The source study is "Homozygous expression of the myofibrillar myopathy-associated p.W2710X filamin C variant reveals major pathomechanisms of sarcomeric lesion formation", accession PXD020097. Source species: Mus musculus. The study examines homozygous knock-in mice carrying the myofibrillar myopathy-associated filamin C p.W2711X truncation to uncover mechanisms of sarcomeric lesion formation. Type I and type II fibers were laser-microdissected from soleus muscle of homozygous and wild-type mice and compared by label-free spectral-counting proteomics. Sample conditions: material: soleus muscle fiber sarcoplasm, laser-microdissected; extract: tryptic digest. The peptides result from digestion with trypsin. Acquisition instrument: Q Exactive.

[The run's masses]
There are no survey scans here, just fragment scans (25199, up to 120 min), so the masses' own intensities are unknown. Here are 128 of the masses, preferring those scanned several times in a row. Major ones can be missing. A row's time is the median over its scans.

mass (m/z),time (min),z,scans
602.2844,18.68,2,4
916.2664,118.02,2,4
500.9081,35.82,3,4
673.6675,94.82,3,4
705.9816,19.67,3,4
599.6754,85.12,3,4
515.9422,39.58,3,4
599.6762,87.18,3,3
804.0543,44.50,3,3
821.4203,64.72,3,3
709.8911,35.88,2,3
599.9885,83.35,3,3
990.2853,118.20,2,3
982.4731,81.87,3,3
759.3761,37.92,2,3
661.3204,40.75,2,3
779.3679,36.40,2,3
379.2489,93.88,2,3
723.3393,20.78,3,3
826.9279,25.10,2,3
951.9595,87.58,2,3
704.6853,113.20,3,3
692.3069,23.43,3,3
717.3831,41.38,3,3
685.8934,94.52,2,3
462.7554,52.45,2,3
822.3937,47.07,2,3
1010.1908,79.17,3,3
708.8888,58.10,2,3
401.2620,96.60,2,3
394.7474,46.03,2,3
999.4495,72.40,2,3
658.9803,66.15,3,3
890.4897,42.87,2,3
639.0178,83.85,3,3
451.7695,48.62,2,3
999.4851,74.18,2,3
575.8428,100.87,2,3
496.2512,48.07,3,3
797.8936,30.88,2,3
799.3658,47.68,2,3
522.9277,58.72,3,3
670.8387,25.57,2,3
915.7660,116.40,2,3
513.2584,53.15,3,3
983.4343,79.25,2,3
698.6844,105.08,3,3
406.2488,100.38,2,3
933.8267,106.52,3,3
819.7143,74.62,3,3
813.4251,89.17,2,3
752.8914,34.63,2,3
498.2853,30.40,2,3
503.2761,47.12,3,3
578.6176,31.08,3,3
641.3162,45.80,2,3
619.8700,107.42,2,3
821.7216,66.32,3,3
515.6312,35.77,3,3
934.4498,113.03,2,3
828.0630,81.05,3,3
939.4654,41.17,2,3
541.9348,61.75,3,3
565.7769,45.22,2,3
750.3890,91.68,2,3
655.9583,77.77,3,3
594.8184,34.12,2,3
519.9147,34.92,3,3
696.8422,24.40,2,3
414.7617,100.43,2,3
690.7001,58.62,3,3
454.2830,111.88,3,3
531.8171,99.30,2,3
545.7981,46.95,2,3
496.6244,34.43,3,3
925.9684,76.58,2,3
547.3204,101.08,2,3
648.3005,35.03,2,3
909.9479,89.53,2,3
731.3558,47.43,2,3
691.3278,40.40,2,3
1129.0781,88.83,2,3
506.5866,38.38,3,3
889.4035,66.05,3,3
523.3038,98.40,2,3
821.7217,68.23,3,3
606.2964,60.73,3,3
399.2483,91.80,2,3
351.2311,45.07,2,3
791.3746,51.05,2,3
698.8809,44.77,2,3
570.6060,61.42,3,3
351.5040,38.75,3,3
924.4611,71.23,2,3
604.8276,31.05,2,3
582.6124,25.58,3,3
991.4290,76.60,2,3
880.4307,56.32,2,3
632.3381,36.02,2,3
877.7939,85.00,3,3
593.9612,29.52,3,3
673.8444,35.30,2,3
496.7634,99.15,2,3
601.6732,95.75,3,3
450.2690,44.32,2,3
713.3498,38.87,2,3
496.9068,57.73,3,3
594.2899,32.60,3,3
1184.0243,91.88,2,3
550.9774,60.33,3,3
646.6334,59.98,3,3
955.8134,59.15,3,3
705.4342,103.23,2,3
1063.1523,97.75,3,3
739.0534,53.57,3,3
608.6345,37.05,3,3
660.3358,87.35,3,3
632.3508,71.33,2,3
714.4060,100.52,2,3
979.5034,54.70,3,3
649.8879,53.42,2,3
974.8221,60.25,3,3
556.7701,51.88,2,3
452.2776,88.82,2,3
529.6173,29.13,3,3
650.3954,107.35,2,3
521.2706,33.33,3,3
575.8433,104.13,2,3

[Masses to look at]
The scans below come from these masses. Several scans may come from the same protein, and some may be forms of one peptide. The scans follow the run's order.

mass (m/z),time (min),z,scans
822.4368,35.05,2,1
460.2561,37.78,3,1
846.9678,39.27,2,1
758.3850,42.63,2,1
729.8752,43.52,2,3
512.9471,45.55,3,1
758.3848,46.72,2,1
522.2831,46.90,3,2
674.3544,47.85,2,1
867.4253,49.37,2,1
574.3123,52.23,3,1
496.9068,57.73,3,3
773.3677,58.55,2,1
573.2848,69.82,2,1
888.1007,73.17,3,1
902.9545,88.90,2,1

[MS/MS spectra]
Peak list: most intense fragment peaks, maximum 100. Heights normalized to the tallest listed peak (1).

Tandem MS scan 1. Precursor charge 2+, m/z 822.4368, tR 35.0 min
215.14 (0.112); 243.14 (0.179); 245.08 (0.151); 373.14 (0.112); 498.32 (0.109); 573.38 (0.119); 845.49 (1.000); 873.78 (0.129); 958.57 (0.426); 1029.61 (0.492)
Leading candidate: IEDEQALGSQLQK(+57.02)K
Estimated confidence: 0.35
Other candidates: something unlisted, 0.65
Source protein: Myosin-7 (Myh7, Q91Z83), if the peptide is right
Explained peaks:
- a2, 215.14
- b2, 243.14
- internal ED, 245.08
- internal DEQ, 373.14
- y4, 573.38
- y7, 845.49
- y8, 958.57
- y9, 1029.61

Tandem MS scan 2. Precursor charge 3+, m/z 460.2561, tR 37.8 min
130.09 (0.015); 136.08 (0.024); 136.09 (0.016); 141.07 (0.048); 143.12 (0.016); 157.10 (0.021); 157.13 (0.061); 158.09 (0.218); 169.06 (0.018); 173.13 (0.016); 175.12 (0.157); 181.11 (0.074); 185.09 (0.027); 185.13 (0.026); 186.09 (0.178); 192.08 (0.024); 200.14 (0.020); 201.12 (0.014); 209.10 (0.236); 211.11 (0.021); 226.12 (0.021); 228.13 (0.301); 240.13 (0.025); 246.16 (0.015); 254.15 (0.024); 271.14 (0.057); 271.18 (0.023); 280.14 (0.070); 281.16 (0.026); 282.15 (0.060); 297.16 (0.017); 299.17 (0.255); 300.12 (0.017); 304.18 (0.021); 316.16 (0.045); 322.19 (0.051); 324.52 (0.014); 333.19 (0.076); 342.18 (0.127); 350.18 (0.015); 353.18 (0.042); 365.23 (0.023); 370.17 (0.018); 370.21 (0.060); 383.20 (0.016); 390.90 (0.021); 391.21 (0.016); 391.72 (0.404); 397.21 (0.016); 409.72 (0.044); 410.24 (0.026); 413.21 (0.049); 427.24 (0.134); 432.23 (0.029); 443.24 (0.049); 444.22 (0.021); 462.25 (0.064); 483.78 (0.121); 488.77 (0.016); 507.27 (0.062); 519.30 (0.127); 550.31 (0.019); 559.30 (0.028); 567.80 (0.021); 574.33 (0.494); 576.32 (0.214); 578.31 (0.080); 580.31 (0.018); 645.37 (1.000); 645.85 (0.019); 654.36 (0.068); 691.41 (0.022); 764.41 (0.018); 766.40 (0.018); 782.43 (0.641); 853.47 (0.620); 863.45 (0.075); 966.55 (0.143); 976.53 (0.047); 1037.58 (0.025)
Leading candidate: AK(+27.99)NALAHALQSAR
Estimated confidence: 0.90
Source protein: Myosin-7 (Myh7, Q91Z83) (or a close relative)
Explained peaks:
- internal AL-CO, 157.13
- y1-NH3, 158.09
- y1, 175.12
- internal AH-CO, 181.11
- internal AL, 185.13
- internal NA, 186.09
- a2, 200.14
- internal AH, 209.10
- b2-NH3, 211.11
- b2, 228.13
- y2, 246.16
- internal K(+27.99)N, 271.14
- internal AHA, 280.14
- b6(2+), 299.17
- y3-NH3, 316.16
- internal LAH, 322.19
- y3, 333.19
- b3, 342.18
- internal NALA, 370.21
- y7-NH3(2+), 383.20
- y7(2+), 391.72
- b4, 413.21
- y8(2+), 427.24
- y4-H2O, 443.24
- y4-NH3, 444.22
- y9(2+), 483.78
- y10(2+), 519.30
- y11-NH3(2+), 567.80
- y5, 574.33
- y11(2+), 576.32
- b6-NH3, 580.31
- y6, 645.37
- y12-NH3(2+), 645.85
- y12(2+), 654.36
- y7-H2O, 764.41
- y7, 782.43
- y8, 853.47
- y9, 966.55
- y10, 1037.58

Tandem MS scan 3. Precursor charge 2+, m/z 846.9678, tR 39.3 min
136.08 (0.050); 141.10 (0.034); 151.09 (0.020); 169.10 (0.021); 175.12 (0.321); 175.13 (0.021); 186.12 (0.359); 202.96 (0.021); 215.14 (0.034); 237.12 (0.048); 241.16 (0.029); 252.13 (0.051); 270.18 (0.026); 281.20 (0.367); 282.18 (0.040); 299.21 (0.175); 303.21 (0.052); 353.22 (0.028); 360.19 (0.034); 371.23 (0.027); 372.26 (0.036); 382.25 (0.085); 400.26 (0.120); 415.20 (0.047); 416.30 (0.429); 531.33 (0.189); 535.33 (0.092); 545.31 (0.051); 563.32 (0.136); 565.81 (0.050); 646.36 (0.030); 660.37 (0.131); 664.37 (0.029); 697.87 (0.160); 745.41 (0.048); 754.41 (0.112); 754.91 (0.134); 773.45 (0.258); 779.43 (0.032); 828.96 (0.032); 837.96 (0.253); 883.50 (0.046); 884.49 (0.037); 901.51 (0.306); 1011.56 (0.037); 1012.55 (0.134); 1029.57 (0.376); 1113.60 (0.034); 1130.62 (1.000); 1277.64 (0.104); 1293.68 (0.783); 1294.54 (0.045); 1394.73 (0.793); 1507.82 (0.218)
Leading candidate: GKLTYTQQLEDLKR
Estimated confidence: 0.99
Source protein: Myosin-7 (Myh7, Q91Z83)
Explained peaks:
- immonium Y, 136.08
- b2-NH3, 169.10
- y1, 175.12
- b2, 186.12
- internal LT, 215.14
- b3-H2O, 281.20
- b3-NH3, 282.18
- b3, 299.21
- y2, 303.21
- a4, 372.26
- b4-H2O, 382.25
- b4, 400.26
- y3, 416.30
- y4, 531.33
- a5, 535.33
- b5-H2O, 545.31
- b5, 563.32
- y9(2+), 565.81
- b6-H2O, 646.36
- y5, 660.37
- b6, 664.37
- y11(2+), 697.87
- y12-H2O(2+), 745.41
- y12(2+), 754.41
- y12(2+) iso1, 754.91
- y6, 773.45
- precursor-H2O(2+), 837.96
- y7-H2O, 883.50
- y7-NH3, 884.49
- y7, 901.51
- y8-H2O, 1011.56
- y8-NH3, 1012.55
- y8, 1029.57
- y9-NH3, 1113.60
- y9, 1130.62
- b11, 1277.64
- y10, 1293.68
- y11, 1394.73
- y12, 1507.82

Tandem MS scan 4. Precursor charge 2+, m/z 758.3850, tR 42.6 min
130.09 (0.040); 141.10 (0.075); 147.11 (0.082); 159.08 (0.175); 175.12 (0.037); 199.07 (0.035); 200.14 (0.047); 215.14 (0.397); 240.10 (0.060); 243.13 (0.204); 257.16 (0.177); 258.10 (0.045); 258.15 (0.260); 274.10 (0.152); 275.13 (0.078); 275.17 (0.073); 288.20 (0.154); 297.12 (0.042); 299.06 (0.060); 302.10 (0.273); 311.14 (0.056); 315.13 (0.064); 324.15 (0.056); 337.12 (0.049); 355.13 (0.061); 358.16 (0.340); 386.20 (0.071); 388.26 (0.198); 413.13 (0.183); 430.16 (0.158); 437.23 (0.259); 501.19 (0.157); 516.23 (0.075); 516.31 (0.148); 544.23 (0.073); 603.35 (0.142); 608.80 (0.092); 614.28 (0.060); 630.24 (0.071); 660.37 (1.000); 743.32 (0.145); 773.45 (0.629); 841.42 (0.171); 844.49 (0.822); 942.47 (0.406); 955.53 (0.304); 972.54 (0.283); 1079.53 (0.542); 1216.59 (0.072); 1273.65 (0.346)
Leading candidate: IEDE(+57.02)QALGSQLQK
Estimated confidence: 0.75
Other candidates: something unlisted, 0.25
Source protein: Myosin-7 (Myh7, Q91Z83), if the peptide is right
Explained peaks:
- y1-NH3, 130.09
- y1, 147.11
- a2, 215.14
- b2, 243.13
- y2-H2O, 257.16
- y2-NH3, 258.15
- internal DE(+57.02)-CO, 274.10
- y2, 275.17
- internal E(+57.02)Q-H2O, 297.12
- internal DE(+57.02), 302.10
- internal E(+57.02)Q, 315.13
- b3, 358.16
- internal LGSQ, 386.20
- y3, 388.26
- internal DE(+57.02)Q, 430.16
- internal DE(+57.02)QA, 501.19
- a4, 516.23
- y4, 516.31
- b4, 544.23
- y5, 603.35
- y6, 660.37
- b6, 743.32
- y7, 773.45
- y8, 844.49
- y9-NH3, 955.53
- y9, 972.54
- y11, 1273.65

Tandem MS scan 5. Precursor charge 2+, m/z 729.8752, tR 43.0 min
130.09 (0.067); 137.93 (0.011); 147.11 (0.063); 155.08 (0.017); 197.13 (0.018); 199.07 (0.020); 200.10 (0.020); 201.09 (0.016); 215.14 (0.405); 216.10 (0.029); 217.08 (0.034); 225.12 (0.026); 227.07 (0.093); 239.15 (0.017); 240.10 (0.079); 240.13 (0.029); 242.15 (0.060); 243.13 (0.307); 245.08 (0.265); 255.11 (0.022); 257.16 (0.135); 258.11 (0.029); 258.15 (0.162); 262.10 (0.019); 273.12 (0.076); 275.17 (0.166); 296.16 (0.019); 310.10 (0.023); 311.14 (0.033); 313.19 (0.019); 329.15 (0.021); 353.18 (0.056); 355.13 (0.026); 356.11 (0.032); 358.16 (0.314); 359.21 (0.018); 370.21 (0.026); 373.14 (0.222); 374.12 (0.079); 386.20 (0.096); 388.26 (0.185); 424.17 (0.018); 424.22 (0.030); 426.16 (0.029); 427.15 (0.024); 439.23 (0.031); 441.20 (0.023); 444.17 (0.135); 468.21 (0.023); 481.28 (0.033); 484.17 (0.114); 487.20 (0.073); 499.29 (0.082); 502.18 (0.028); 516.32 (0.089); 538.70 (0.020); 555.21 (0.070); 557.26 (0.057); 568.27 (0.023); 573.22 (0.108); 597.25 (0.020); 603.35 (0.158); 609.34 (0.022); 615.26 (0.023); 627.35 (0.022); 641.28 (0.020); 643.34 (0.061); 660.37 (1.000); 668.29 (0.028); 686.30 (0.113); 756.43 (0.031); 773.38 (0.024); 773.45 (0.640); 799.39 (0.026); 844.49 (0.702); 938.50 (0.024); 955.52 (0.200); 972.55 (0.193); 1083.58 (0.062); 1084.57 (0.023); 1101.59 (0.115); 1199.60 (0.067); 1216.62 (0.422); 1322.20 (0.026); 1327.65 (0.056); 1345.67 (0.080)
Leading candidate: IEDEQALGSQLQK
Estimated confidence: 0.99
Source protein: Myosin-7 (Myh7, Q91Z83)
Explained peaks:
- y1-NH3, 130.09
- y1, 147.11
- internal QA, 200.10
- a2, 215.14
- internal SQ, 216.10
- internal ED-CO, 217.08
- b2-H2O, 225.12
- internal ED-H2O, 227.07
- internal EQ-H2O, 240.10
- internal QL, 242.15
- b2, 243.13
- internal ED, 245.08
- internal GSQ-H2O, 255.11
- y2-H2O, 257.16
- internal EQ, 258.11
- y2-NH3, 258.15
- internal GSQ, 273.12
- y2, 275.17
- internal EQA-H2O, 311.14
- internal QAL, 313.19
- internal EQA, 329.15
- internal DEQ-H2O, 355.13
- internal EDE-H2O, 356.11
- b3, 358.16
- internal QLQ, 370.21
- internal DEQ, 373.14
- internal EDE, 374.12
- internal LGSQ, 386.20
- y3, 388.26
- internal DEQA, 444.17
- b4, 487.20
- y4-NH3, 499.29
- internal EDEQ, 502.18
- y4, 516.32
- b5-H2O, 597.25
- y5, 603.35
- b5, 615.26
- y6-NH3, 643.34
- y6, 660.37
- b6-H2O, 668.29
- b6, 686.30
- y7-NH3, 756.43
- y7, 773.45
- b7, 799.39
- y8, 844.49
- y9-NH3, 955.52
- y9, 972.55
- y10-H2O, 1083.58
- y10-NH3, 1084.57
- y10, 1101.59
- y11-NH3, 1199.60
- y11, 1216.62
- y12-H2O, 1327.65
- y12, 1345.67

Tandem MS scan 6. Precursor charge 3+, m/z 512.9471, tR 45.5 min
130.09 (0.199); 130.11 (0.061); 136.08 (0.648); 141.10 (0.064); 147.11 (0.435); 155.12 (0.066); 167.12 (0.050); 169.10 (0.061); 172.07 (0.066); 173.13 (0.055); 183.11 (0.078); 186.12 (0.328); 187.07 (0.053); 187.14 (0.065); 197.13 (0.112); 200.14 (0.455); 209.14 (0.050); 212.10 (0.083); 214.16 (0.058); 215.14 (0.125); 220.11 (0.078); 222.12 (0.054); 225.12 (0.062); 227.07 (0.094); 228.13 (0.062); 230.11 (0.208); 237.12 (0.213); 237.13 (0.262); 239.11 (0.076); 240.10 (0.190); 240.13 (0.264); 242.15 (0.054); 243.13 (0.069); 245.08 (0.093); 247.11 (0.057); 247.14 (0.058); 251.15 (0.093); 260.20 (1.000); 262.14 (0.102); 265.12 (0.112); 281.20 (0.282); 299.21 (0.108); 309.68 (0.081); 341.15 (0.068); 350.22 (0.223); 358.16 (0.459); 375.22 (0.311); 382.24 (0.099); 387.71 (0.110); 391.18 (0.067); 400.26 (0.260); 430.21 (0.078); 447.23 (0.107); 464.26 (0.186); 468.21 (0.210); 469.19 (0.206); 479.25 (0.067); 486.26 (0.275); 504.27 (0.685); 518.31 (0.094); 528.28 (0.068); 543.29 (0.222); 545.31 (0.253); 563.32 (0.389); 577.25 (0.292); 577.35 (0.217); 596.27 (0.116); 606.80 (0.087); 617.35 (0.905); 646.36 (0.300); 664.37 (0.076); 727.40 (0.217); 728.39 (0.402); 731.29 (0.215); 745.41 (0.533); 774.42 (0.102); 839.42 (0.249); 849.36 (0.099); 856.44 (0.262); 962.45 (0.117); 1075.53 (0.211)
Compared with scan 3, the neutral mass is about 156.10 Da lighter. Shared peaks include that scan's b2, b3, b4, b5 and b6. Moved by the same mass: scan 3's y2 to 147.11 (y1 here), y3 to 260.20 (y2 here), y4 to 375.22 (y3 here), y5 to 504.27 (y4 here), y6 to 617.35 (y5 here).
Leading candidate: GKLTYTQQLEDLK
Estimated confidence: 0.99
Source protein: Myosin-7 (Myh7, Q91Z83)
Explained peaks:
- y1-NH3, 130.09
- immonium Y, 136.08
- b3-H2O(2+), 141.10
- y1, 147.11
- b2-NH3, 169.10
- b2, 186.12
- internal LT-CO, 187.14
- internal LT-H2O, 197.13
- internal TQ-H2O, 212.10
- internal QL-CO, 214.16
- internal LT, 215.14
- internal LE-H2O, 225.12
- internal ED-H2O, 227.07
- internal TQ, 230.11
- internal TY-CO, 237.12
- internal QL, 242.15
- internal LE, 243.13
- internal ED, 245.08
- internal TY-H2O, 247.11
- y2, 260.20
- internal TY, 265.12
- b3-H2O, 281.20
- b3, 299.21
- internal LED, 358.16
- y3, 375.22
- b4-H2O, 382.24
- b7-H2O(2+), 387.71
- b4, 400.26
- y8-NH3(2+), 479.25
- y4-H2O, 486.26
- y4, 504.27
- b5-H2O, 545.31
- b5, 563.32
- y5, 617.35
- b6-H2O, 646.36
- b6, 664.37
- y6-H2O, 727.40
- y6-NH3, 728.39
- y6, 745.41
- b7-H2O, 774.42
- y7-NH3, 856.44

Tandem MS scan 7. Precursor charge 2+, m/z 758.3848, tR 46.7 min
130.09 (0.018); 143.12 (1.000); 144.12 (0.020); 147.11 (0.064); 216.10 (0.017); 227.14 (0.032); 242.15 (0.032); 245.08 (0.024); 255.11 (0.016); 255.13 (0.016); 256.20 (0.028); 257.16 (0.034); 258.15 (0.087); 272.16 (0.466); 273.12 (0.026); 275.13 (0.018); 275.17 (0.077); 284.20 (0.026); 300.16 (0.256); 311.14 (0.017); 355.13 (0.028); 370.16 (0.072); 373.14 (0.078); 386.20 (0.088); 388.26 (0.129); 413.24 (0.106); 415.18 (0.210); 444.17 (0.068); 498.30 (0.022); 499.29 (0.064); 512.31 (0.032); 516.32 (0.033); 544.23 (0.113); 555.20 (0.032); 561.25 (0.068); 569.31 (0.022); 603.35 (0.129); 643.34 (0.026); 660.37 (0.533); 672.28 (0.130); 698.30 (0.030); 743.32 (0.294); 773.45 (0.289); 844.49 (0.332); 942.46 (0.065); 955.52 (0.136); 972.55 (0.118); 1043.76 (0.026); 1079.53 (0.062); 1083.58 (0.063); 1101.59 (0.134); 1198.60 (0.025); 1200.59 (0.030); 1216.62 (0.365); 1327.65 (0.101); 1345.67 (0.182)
Against scan 5, this peptide measures about 57.02 Da heavier. Shared peaks include that scan's y5, y6, y7, y8, y9, y10, y11 and y12. Moved by the same mass: that scan's b2 to 300.16, b3 to 415.18, b4 to 544.23, b5 to 672.28, b6 to 743.32.
Leading candidate: (+57.02)-IEDEQALGSQLQK
Estimated confidence: 0.85
Other candidates: something unlisted, 0.15
Source protein: Myosin-7 (Myh7, Q91Z83)
Explained peaks:
- y1-NH3, 130.09
- a1, 143.12
- y1, 147.11
- internal SQ, 216.10
- internal QL, 242.15
- internal ED, 245.08
- internal GSQ-H2O, 255.11
- y2-H2O, 257.16
- y2-NH3, 258.15
- a2, 272.16
- internal GSQ, 273.12
- y2, 275.17
- b2, 300.16
- internal DEQ-H2O, 355.13
- internal DEQ, 373.14
- internal LGSQ, 386.20
- y3, 388.26
- b3, 415.18
- internal DEQA, 444.17
- y4-H2O, 498.30
- y4-NH3, 499.29
- y4, 516.32
- b4, 544.23
- y5, 603.35
- y6-NH3, 643.34
- y6, 660.37
- b5, 672.28
- b6, 743.32
- y7, 773.45
- y8, 844.49
- y9-NH3, 955.52
- y9, 972.55
- y10-H2O, 1083.58
- y10, 1101.59
- y11-H2O, 1198.60
- y11, 1216.62
- y12-H2O, 1327.65
- y12, 1345.67

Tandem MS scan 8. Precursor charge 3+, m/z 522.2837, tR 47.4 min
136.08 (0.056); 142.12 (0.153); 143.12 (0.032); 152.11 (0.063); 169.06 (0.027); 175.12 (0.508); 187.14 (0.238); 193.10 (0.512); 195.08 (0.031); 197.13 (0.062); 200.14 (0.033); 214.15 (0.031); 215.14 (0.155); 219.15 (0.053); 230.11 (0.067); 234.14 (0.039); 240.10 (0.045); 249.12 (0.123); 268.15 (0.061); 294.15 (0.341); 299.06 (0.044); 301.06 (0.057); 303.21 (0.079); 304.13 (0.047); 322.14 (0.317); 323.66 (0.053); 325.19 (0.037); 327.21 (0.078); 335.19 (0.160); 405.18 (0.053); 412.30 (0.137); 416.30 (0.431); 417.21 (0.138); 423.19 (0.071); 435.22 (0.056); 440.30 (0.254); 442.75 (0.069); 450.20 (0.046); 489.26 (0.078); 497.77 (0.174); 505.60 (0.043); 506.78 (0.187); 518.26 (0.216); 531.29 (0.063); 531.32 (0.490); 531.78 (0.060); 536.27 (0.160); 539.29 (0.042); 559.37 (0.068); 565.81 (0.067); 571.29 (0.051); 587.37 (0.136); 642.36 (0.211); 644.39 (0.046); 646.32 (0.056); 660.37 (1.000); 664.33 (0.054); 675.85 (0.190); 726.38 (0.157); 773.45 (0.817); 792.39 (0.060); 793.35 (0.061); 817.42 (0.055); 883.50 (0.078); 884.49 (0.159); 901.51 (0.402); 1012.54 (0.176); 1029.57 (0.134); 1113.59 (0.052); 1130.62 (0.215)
Leading candidate: unidentified

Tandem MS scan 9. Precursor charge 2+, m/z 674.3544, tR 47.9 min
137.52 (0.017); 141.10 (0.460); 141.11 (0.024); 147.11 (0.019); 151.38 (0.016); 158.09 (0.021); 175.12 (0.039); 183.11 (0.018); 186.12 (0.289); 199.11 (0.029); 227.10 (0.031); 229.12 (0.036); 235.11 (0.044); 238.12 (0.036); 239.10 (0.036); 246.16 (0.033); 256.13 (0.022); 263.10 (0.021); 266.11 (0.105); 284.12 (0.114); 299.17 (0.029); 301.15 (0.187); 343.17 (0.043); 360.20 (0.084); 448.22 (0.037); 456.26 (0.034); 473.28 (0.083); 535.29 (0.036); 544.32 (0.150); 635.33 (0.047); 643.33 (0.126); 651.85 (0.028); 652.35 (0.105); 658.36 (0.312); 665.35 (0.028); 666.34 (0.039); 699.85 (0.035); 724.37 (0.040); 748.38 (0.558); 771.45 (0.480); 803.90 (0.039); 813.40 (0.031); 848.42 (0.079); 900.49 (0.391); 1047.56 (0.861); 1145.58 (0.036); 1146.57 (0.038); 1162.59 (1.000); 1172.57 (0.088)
Leading candidate: (+57.02)-KDFELNALNAR
Estimated confidence: 0.85
Other candidates: K(+57.02)DFELNALNAR, 0.05
Source protein: Myosin-7 (Myh7, Q91Z83)
Explained peaks, assuming the first:
- y1-NH3, 158.09
- y1, 175.12
- b1, 186.12
- internal DF-CO, 235.11
- y2, 246.16
- internal DF, 263.10
- b2-NH3, 284.12
- internal LNA, 299.17
- b2, 301.15
- y3-NH3, 343.17
- y3, 360.20
- b3, 448.22
- y4-NH3, 456.26
- y4, 473.28
- y5, 544.32
- y6, 658.36
- precursor-H2O(2+), 665.35
- y7, 771.45
- y8, 900.49
- y9, 1047.56
- y10, 1162.59

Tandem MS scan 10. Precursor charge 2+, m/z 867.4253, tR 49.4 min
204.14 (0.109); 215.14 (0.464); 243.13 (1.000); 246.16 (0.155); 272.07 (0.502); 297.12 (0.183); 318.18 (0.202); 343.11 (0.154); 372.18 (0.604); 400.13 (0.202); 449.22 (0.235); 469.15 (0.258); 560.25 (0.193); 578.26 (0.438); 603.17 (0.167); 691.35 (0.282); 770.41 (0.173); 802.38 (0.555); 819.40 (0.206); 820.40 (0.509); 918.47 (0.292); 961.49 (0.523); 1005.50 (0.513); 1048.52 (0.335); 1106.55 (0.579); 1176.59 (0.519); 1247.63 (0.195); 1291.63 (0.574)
Leading candidate: no confident match

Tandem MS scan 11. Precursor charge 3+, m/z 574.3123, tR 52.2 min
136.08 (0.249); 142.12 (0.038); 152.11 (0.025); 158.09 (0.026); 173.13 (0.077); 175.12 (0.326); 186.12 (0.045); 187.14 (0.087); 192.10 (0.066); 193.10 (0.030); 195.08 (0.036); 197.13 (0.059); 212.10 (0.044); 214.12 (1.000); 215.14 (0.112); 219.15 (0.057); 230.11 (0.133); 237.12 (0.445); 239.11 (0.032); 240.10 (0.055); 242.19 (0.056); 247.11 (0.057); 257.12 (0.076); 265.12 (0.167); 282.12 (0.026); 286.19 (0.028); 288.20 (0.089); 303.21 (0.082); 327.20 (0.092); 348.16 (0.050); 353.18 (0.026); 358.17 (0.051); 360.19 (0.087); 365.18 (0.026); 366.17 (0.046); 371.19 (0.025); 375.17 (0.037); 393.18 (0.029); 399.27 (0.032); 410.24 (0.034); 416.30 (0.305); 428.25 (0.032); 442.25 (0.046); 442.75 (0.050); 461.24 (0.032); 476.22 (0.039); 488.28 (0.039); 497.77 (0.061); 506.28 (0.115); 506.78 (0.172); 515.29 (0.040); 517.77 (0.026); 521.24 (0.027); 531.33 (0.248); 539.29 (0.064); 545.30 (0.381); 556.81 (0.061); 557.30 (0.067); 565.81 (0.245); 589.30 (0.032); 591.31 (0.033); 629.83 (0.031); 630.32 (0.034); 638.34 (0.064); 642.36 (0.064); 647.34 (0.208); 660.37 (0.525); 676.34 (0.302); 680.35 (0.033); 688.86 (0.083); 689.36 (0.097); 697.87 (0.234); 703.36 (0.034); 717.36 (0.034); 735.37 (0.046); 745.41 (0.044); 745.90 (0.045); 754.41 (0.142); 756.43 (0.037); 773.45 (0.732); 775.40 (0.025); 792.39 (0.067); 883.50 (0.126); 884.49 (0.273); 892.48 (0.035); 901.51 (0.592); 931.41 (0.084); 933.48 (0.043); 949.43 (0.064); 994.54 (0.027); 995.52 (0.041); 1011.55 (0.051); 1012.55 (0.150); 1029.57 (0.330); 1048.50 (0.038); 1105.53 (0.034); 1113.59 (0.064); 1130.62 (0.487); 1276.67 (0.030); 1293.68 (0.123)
Compared with scan 3, the neutral mass is about 27.99 Da heavier. Recurring here: that scan's y6, y7, y8, y9, y9(2+), y10, y11(2+) and y12(2+). Shifted by that mass: that scan's b2 to 214.12, b3 to 327.20, b4 to 428.25, b5 to 591.31.
Leading candidate: GK(+27.99)LTYTQQLEDLKR
Estimated confidence: 0.90
Source protein: Myosin-7 (Myh7, Q91Z83)
Explained peaks:
- immonium Y, 136.08
- y1-NH3, 158.09
- y1, 175.12
- a2, 186.12
- internal LT-CO, 187.14
- internal LT-H2O, 197.13
- internal TQ-H2O, 212.10
- b2, 214.12
- internal LT, 215.14
- internal TQ, 230.11
- internal TY-CO, 237.12
- internal LK, 242.19
- internal TY-H2O, 247.11
- internal QQ, 257.12
- internal TY, 265.12
- y2-NH3, 286.19
- y2, 303.21
- b3, 327.20
- internal TYT-H2O, 348.16
- internal QLE-H2O, 353.18
- internal TQQ, 358.17
- internal TYT, 366.17
- internal QLE, 371.19
- internal YTQ-H2O, 375.17
- internal YTQ, 393.18
- y3-NH3, 399.27
- b4-H2O, 410.24
- y3, 416.30
- b4, 428.25
- y7-H2O(2+), 442.25
- y7-NH3(2+), 442.75
- y8-H2O(2+), 506.28
- y8-NH3(2+), 506.78
- y8(2+), 515.29
- internal YTQQ, 521.24
- y4, 531.33
- y9-H2O(2+), 556.81
- y9-NH3(2+), 557.30
- y9(2+), 565.81
- b5, 591.31
- y10-H2O(2+), 638.34
- y5-H2O, 642.36
- y10(2+), 647.34
- y5, 660.37
- y11-H2O(2+), 688.86
- y11-H2O(2+) iso1, 689.36
- y11(2+), 697.87
- y12-H2O(2+), 745.41
- y12-H2O(2+) iso1, 745.90
- y12(2+), 754.41
- y6-NH3, 756.43
- y6, 773.45
- y7-H2O, 883.50
- y7-NH3, 884.49
- y7, 901.51
- y8-H2O, 1011.55
- y8-NH3, 1012.55
- y8, 1029.57
- y9-NH3, 1113.59
- y9, 1130.62
- y10, 1293.68

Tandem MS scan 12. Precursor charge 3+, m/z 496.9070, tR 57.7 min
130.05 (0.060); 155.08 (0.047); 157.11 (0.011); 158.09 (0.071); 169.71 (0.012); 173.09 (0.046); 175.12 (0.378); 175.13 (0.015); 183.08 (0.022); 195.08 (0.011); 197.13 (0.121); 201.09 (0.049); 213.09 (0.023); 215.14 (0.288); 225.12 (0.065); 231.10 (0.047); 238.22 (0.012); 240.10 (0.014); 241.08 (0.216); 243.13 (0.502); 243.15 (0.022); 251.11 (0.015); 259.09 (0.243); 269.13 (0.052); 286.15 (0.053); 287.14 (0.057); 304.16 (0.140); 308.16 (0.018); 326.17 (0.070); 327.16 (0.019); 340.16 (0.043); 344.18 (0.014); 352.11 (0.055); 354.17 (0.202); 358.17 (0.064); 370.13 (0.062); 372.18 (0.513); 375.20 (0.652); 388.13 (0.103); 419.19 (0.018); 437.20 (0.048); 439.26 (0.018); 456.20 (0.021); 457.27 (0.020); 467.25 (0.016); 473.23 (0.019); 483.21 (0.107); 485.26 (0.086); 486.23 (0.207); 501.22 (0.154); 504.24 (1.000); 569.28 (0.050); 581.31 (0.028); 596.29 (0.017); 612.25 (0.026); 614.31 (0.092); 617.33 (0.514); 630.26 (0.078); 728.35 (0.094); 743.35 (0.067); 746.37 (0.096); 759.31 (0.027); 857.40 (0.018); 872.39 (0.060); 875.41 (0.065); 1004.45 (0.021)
Leading candidate: IEELEEEIEAER
Estimated confidence: 0.50
Other candidates: IEELEEELEAER, 0.50
Source protein: Myosin-7 (Myh7, Q91Z83) (or a close relative)
Explained peaks, assuming the first:
- y1-H2O, 157.11
- y1-NH3, 158.09
- internal EA-CO, 173.09
- y1, 175.12
- internal EA-H2O, 183.08
- internal EA, 201.09
- a2, 215.14
- b2-H2O, 225.12
- internal EE-CO, 231.10
- internal EE-H2O, 241.08
- b2, 243.13
- internal EE, 259.09
- y2-H2O, 286.15
- y2-NH3, 287.14
- y2, 304.16
- a3, 344.18
- b3-H2O, 354.17
- y3-NH3, 358.17
- internal EEE-H2O, 370.13
- b3, 372.18
- y3, 375.20
- internal EEE, 388.13
- a4, 457.27
- b4-H2O, 467.25
- b4, 485.26
- y4-H2O, 486.23
- internal EELE, 501.22
- y4, 504.24
- b5-H2O, 596.29
- b5, 614.31
- y5, 617.33
- y6-H2O, 728.35
- b6, 743.35
- y6, 746.37
- y7-H2O, 857.40
- b7, 872.39
- y7, 875.41
- y8, 1004.45

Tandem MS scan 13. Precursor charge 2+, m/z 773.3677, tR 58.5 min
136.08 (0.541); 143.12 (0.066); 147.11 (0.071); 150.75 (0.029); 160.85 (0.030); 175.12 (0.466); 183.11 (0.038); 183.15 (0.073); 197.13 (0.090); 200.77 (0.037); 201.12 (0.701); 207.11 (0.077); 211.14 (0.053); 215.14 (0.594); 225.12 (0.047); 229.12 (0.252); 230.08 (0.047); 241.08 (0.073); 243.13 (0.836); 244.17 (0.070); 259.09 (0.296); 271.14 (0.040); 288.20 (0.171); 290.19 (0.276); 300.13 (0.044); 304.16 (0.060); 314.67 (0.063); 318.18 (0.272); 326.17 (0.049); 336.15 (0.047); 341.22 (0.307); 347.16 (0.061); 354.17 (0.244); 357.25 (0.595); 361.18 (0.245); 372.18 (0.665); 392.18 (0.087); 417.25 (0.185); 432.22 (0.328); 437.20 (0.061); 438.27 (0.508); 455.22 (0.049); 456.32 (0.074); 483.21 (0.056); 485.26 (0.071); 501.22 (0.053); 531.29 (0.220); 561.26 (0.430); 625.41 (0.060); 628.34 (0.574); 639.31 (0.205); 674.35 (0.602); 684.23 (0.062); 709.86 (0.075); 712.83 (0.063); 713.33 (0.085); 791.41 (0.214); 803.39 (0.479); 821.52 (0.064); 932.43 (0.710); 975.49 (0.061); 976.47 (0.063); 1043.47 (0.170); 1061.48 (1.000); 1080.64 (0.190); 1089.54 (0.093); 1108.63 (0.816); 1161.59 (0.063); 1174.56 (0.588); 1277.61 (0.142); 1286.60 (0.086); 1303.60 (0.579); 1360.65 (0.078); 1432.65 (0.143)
Leading candidate: IEELEEEIEAE(+57.02)R
Estimated confidence: 0.35
Other candidates: IEELEEELEAE(+57.02)R, 0.35; something unlisted, 0.30
Source protein: Myosin-7 (Myh7, Q91Z83) (or a close relative), if the peptide is right
Explained peaks, assuming the first:
- y1, 175.12
- a2, 215.14
- b2-H2O, 225.12
- internal EE-H2O, 241.08
- b2, 243.13
- internal EE, 259.09
- b3-H2O, 354.17
- y2, 361.18
- b3, 372.18
- y3, 432.22
- b4, 485.26
- internal EELE, 501.22
- y4, 561.26
- y5, 674.35
- y6, 803.39
- y7, 932.43
- y8-H2O, 1043.47
- y8, 1061.48
- y9, 1174.56
- y10, 1303.60
- y11, 1432.65

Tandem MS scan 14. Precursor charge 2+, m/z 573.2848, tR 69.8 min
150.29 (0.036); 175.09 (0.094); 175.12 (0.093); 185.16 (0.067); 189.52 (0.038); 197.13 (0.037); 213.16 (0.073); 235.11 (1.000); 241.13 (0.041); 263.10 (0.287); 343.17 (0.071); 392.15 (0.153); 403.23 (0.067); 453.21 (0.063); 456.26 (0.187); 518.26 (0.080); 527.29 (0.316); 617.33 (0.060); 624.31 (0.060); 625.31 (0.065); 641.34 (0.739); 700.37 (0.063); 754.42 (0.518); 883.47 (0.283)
Leading candidate: DFELNALN(-17.03)AR
Estimated confidence: 0.70
Other candidates: something unlisted, 0.30
Source protein: Myosin-7 (Myh7, Q91Z83), if the peptide is right
Explained peaks:
- y1, 175.12
- a2, 235.11
- b2, 263.10
- y3, 343.17
- b3, 392.15
- y4, 456.26
- y5, 527.29
- y6-NH3, 624.31
- y6, 641.34
- y7, 754.42
- y8, 883.47

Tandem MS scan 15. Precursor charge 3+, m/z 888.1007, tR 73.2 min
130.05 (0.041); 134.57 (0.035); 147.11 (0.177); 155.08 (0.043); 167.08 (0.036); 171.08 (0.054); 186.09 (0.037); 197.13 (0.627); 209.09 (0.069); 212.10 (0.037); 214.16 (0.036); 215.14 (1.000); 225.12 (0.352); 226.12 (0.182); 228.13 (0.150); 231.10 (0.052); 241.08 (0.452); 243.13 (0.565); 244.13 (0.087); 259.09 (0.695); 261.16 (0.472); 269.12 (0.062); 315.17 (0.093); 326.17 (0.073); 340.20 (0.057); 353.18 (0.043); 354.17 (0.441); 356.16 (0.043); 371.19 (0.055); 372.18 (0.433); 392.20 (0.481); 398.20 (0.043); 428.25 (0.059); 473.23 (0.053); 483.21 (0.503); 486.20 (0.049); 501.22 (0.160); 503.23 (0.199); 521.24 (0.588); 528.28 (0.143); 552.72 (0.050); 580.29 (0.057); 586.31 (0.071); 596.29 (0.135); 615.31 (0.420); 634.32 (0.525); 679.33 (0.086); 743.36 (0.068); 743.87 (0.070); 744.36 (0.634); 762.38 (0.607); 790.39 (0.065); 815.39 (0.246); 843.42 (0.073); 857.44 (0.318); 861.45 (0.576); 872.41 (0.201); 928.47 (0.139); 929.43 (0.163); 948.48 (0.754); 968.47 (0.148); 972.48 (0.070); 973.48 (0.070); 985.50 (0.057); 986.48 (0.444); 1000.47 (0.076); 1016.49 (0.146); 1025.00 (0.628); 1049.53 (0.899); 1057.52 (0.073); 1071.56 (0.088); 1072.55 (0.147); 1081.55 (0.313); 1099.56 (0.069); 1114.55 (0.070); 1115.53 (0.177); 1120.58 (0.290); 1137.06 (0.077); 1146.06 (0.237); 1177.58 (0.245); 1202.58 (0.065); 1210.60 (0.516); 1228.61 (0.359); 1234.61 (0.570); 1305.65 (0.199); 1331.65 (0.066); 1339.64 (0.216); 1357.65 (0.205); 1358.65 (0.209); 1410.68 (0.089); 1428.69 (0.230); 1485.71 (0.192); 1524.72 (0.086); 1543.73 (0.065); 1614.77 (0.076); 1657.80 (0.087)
Leading candidate: ELEEISERLEEAGGATSVQIEMNK
Estimated confidence: 0.99
Source protein: Myosin-7 (Myh7, Q91Z83) (or a close relative)
Explained peaks:
- y1, 147.11
- internal AGG, 186.09
- a2, 215.14
- b2-H2O, 225.12
- internal VQ, 228.13
- internal EE-CO, 231.10
- internal EE-H2O, 241.08
- b2, 243.13
- y2-NH3, 244.13
- internal EE, 259.09
- y2, 261.16
- internal SVQ, 315.17
- internal QIE-H2O, 353.18
- b3-H2O, 354.17
- internal QIE, 371.19
- b3, 372.18
- y3, 392.20
- internal SVQI, 428.25
- a4, 473.23
- b4-H2O, 483.21
- b4, 501.22
- y4-H2O, 503.23
- y4, 521.24
- internal ERLE, 528.28
- y11-H2O(2+), 580.29
- b5-H2O, 596.29
- y5, 634.32
- b11(2+), 679.33
- b13(2+), 743.36
- y6, 762.38
- y7, 861.45
- y8, 948.48
- b8-H2O, 968.47
- y18-H2O(2+), 972.48
- b8, 986.48
- y19-NH3(2+), 1016.49
- y19(2+), 1025.00
- y9, 1049.53
- y20-H2O(2+), 1072.55
- y20(2+), 1081.55
- b9, 1099.56
- y10, 1120.58
- y21-H2O(2+), 1137.06
- y21(2+), 1146.06
- y11, 1177.58
- y22(2+), 1210.60
- b10, 1228.61
- y12, 1234.61
- y13, 1305.65
- precursor(2+), 1331.65
- b11-H2O, 1339.64
- b11, 1357.65
- b11 iso1, 1358.65
- b12-H2O, 1410.68
- b12, 1428.69
- b13, 1485.71
- b14-H2O, 1524.72

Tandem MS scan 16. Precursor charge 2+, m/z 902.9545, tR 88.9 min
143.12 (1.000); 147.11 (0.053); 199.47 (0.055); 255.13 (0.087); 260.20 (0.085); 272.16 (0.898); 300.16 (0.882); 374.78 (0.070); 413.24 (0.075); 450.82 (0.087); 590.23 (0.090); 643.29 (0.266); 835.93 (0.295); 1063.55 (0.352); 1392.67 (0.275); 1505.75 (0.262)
Leading candidate: (+57.02)-LELDDVTSNMEQIIK
Estimated confidence: 0.35
Other candidates: something unlisted, 0.65
Source protein: Myosin-7 (Myh7, Q91Z83) (or a close relative), if the peptide is right
Explained peaks:
- a1, 143.12
- y1, 147.11
- y2, 260.20
- a2, 272.16
- b2, 300.16
- b3, 413.24
- b5, 643.29
- y9, 1063.55
- y12, 1392.67
- y13, 1505.75

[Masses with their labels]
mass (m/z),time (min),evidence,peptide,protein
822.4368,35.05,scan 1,IEDEQALGSQLQK(+57.02)K (only a guess),"Myh7, if the peptide is right"
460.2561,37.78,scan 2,AK(+27.99)NALAHALQSAR,Myh7 (or a close relative)
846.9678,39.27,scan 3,GKLTYTQQLEDLKR,Myh7
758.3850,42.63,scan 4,IEDE(+57.02)QALGSQLQK (uncertain),"Myh7, if the peptide is right"
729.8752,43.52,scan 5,IEDEQALGSQLQK,Myh7
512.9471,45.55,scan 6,GKLTYTQQLEDLK,Myh7
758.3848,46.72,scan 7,(+57.02)-IEDEQALGSQLQK,Myh7
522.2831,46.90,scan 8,unlabelled,-
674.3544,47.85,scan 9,(+57.02)-KDFELNALNAR (site uncertain),Myh7
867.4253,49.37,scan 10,unlabelled,-
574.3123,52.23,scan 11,GK(+27.99)LTYTQQLEDLKR,Myh7
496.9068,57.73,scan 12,IEELEEEIEAER (I or L uncertain),Myh7 (or a close relative)
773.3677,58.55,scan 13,IEELEEEIEAE(+57.02)R (only a guess),"Myh7 (or a close relative), if the peptide is right"
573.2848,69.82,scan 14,DFELNALN(-17.03)AR (uncertain),"Myh7, if the peptide is right"
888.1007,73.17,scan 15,ELEEISERLEEAGGATSVQIEMNK,Myh7 (or a close relative)
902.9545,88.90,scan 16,(+57.02)-LELDDVTSNMEQIIK (only a guess),"Myh7 (or a close relative), if the peptide is right"

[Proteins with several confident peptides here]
- Scans 2, 3, 5, 6, 7, 9, 11, 12 and 15: 7 peptides of Myosin-7 (Myh7, Q91Z83). These scans cover residues 1083-1106, 1115-1126, 1142-1165, 1304-1317 and 1325-1337 of its 1935 residues. 3 of the peptides could also come from a close relative. Scans 1, 4, 13, 14 and 16 may belong here too.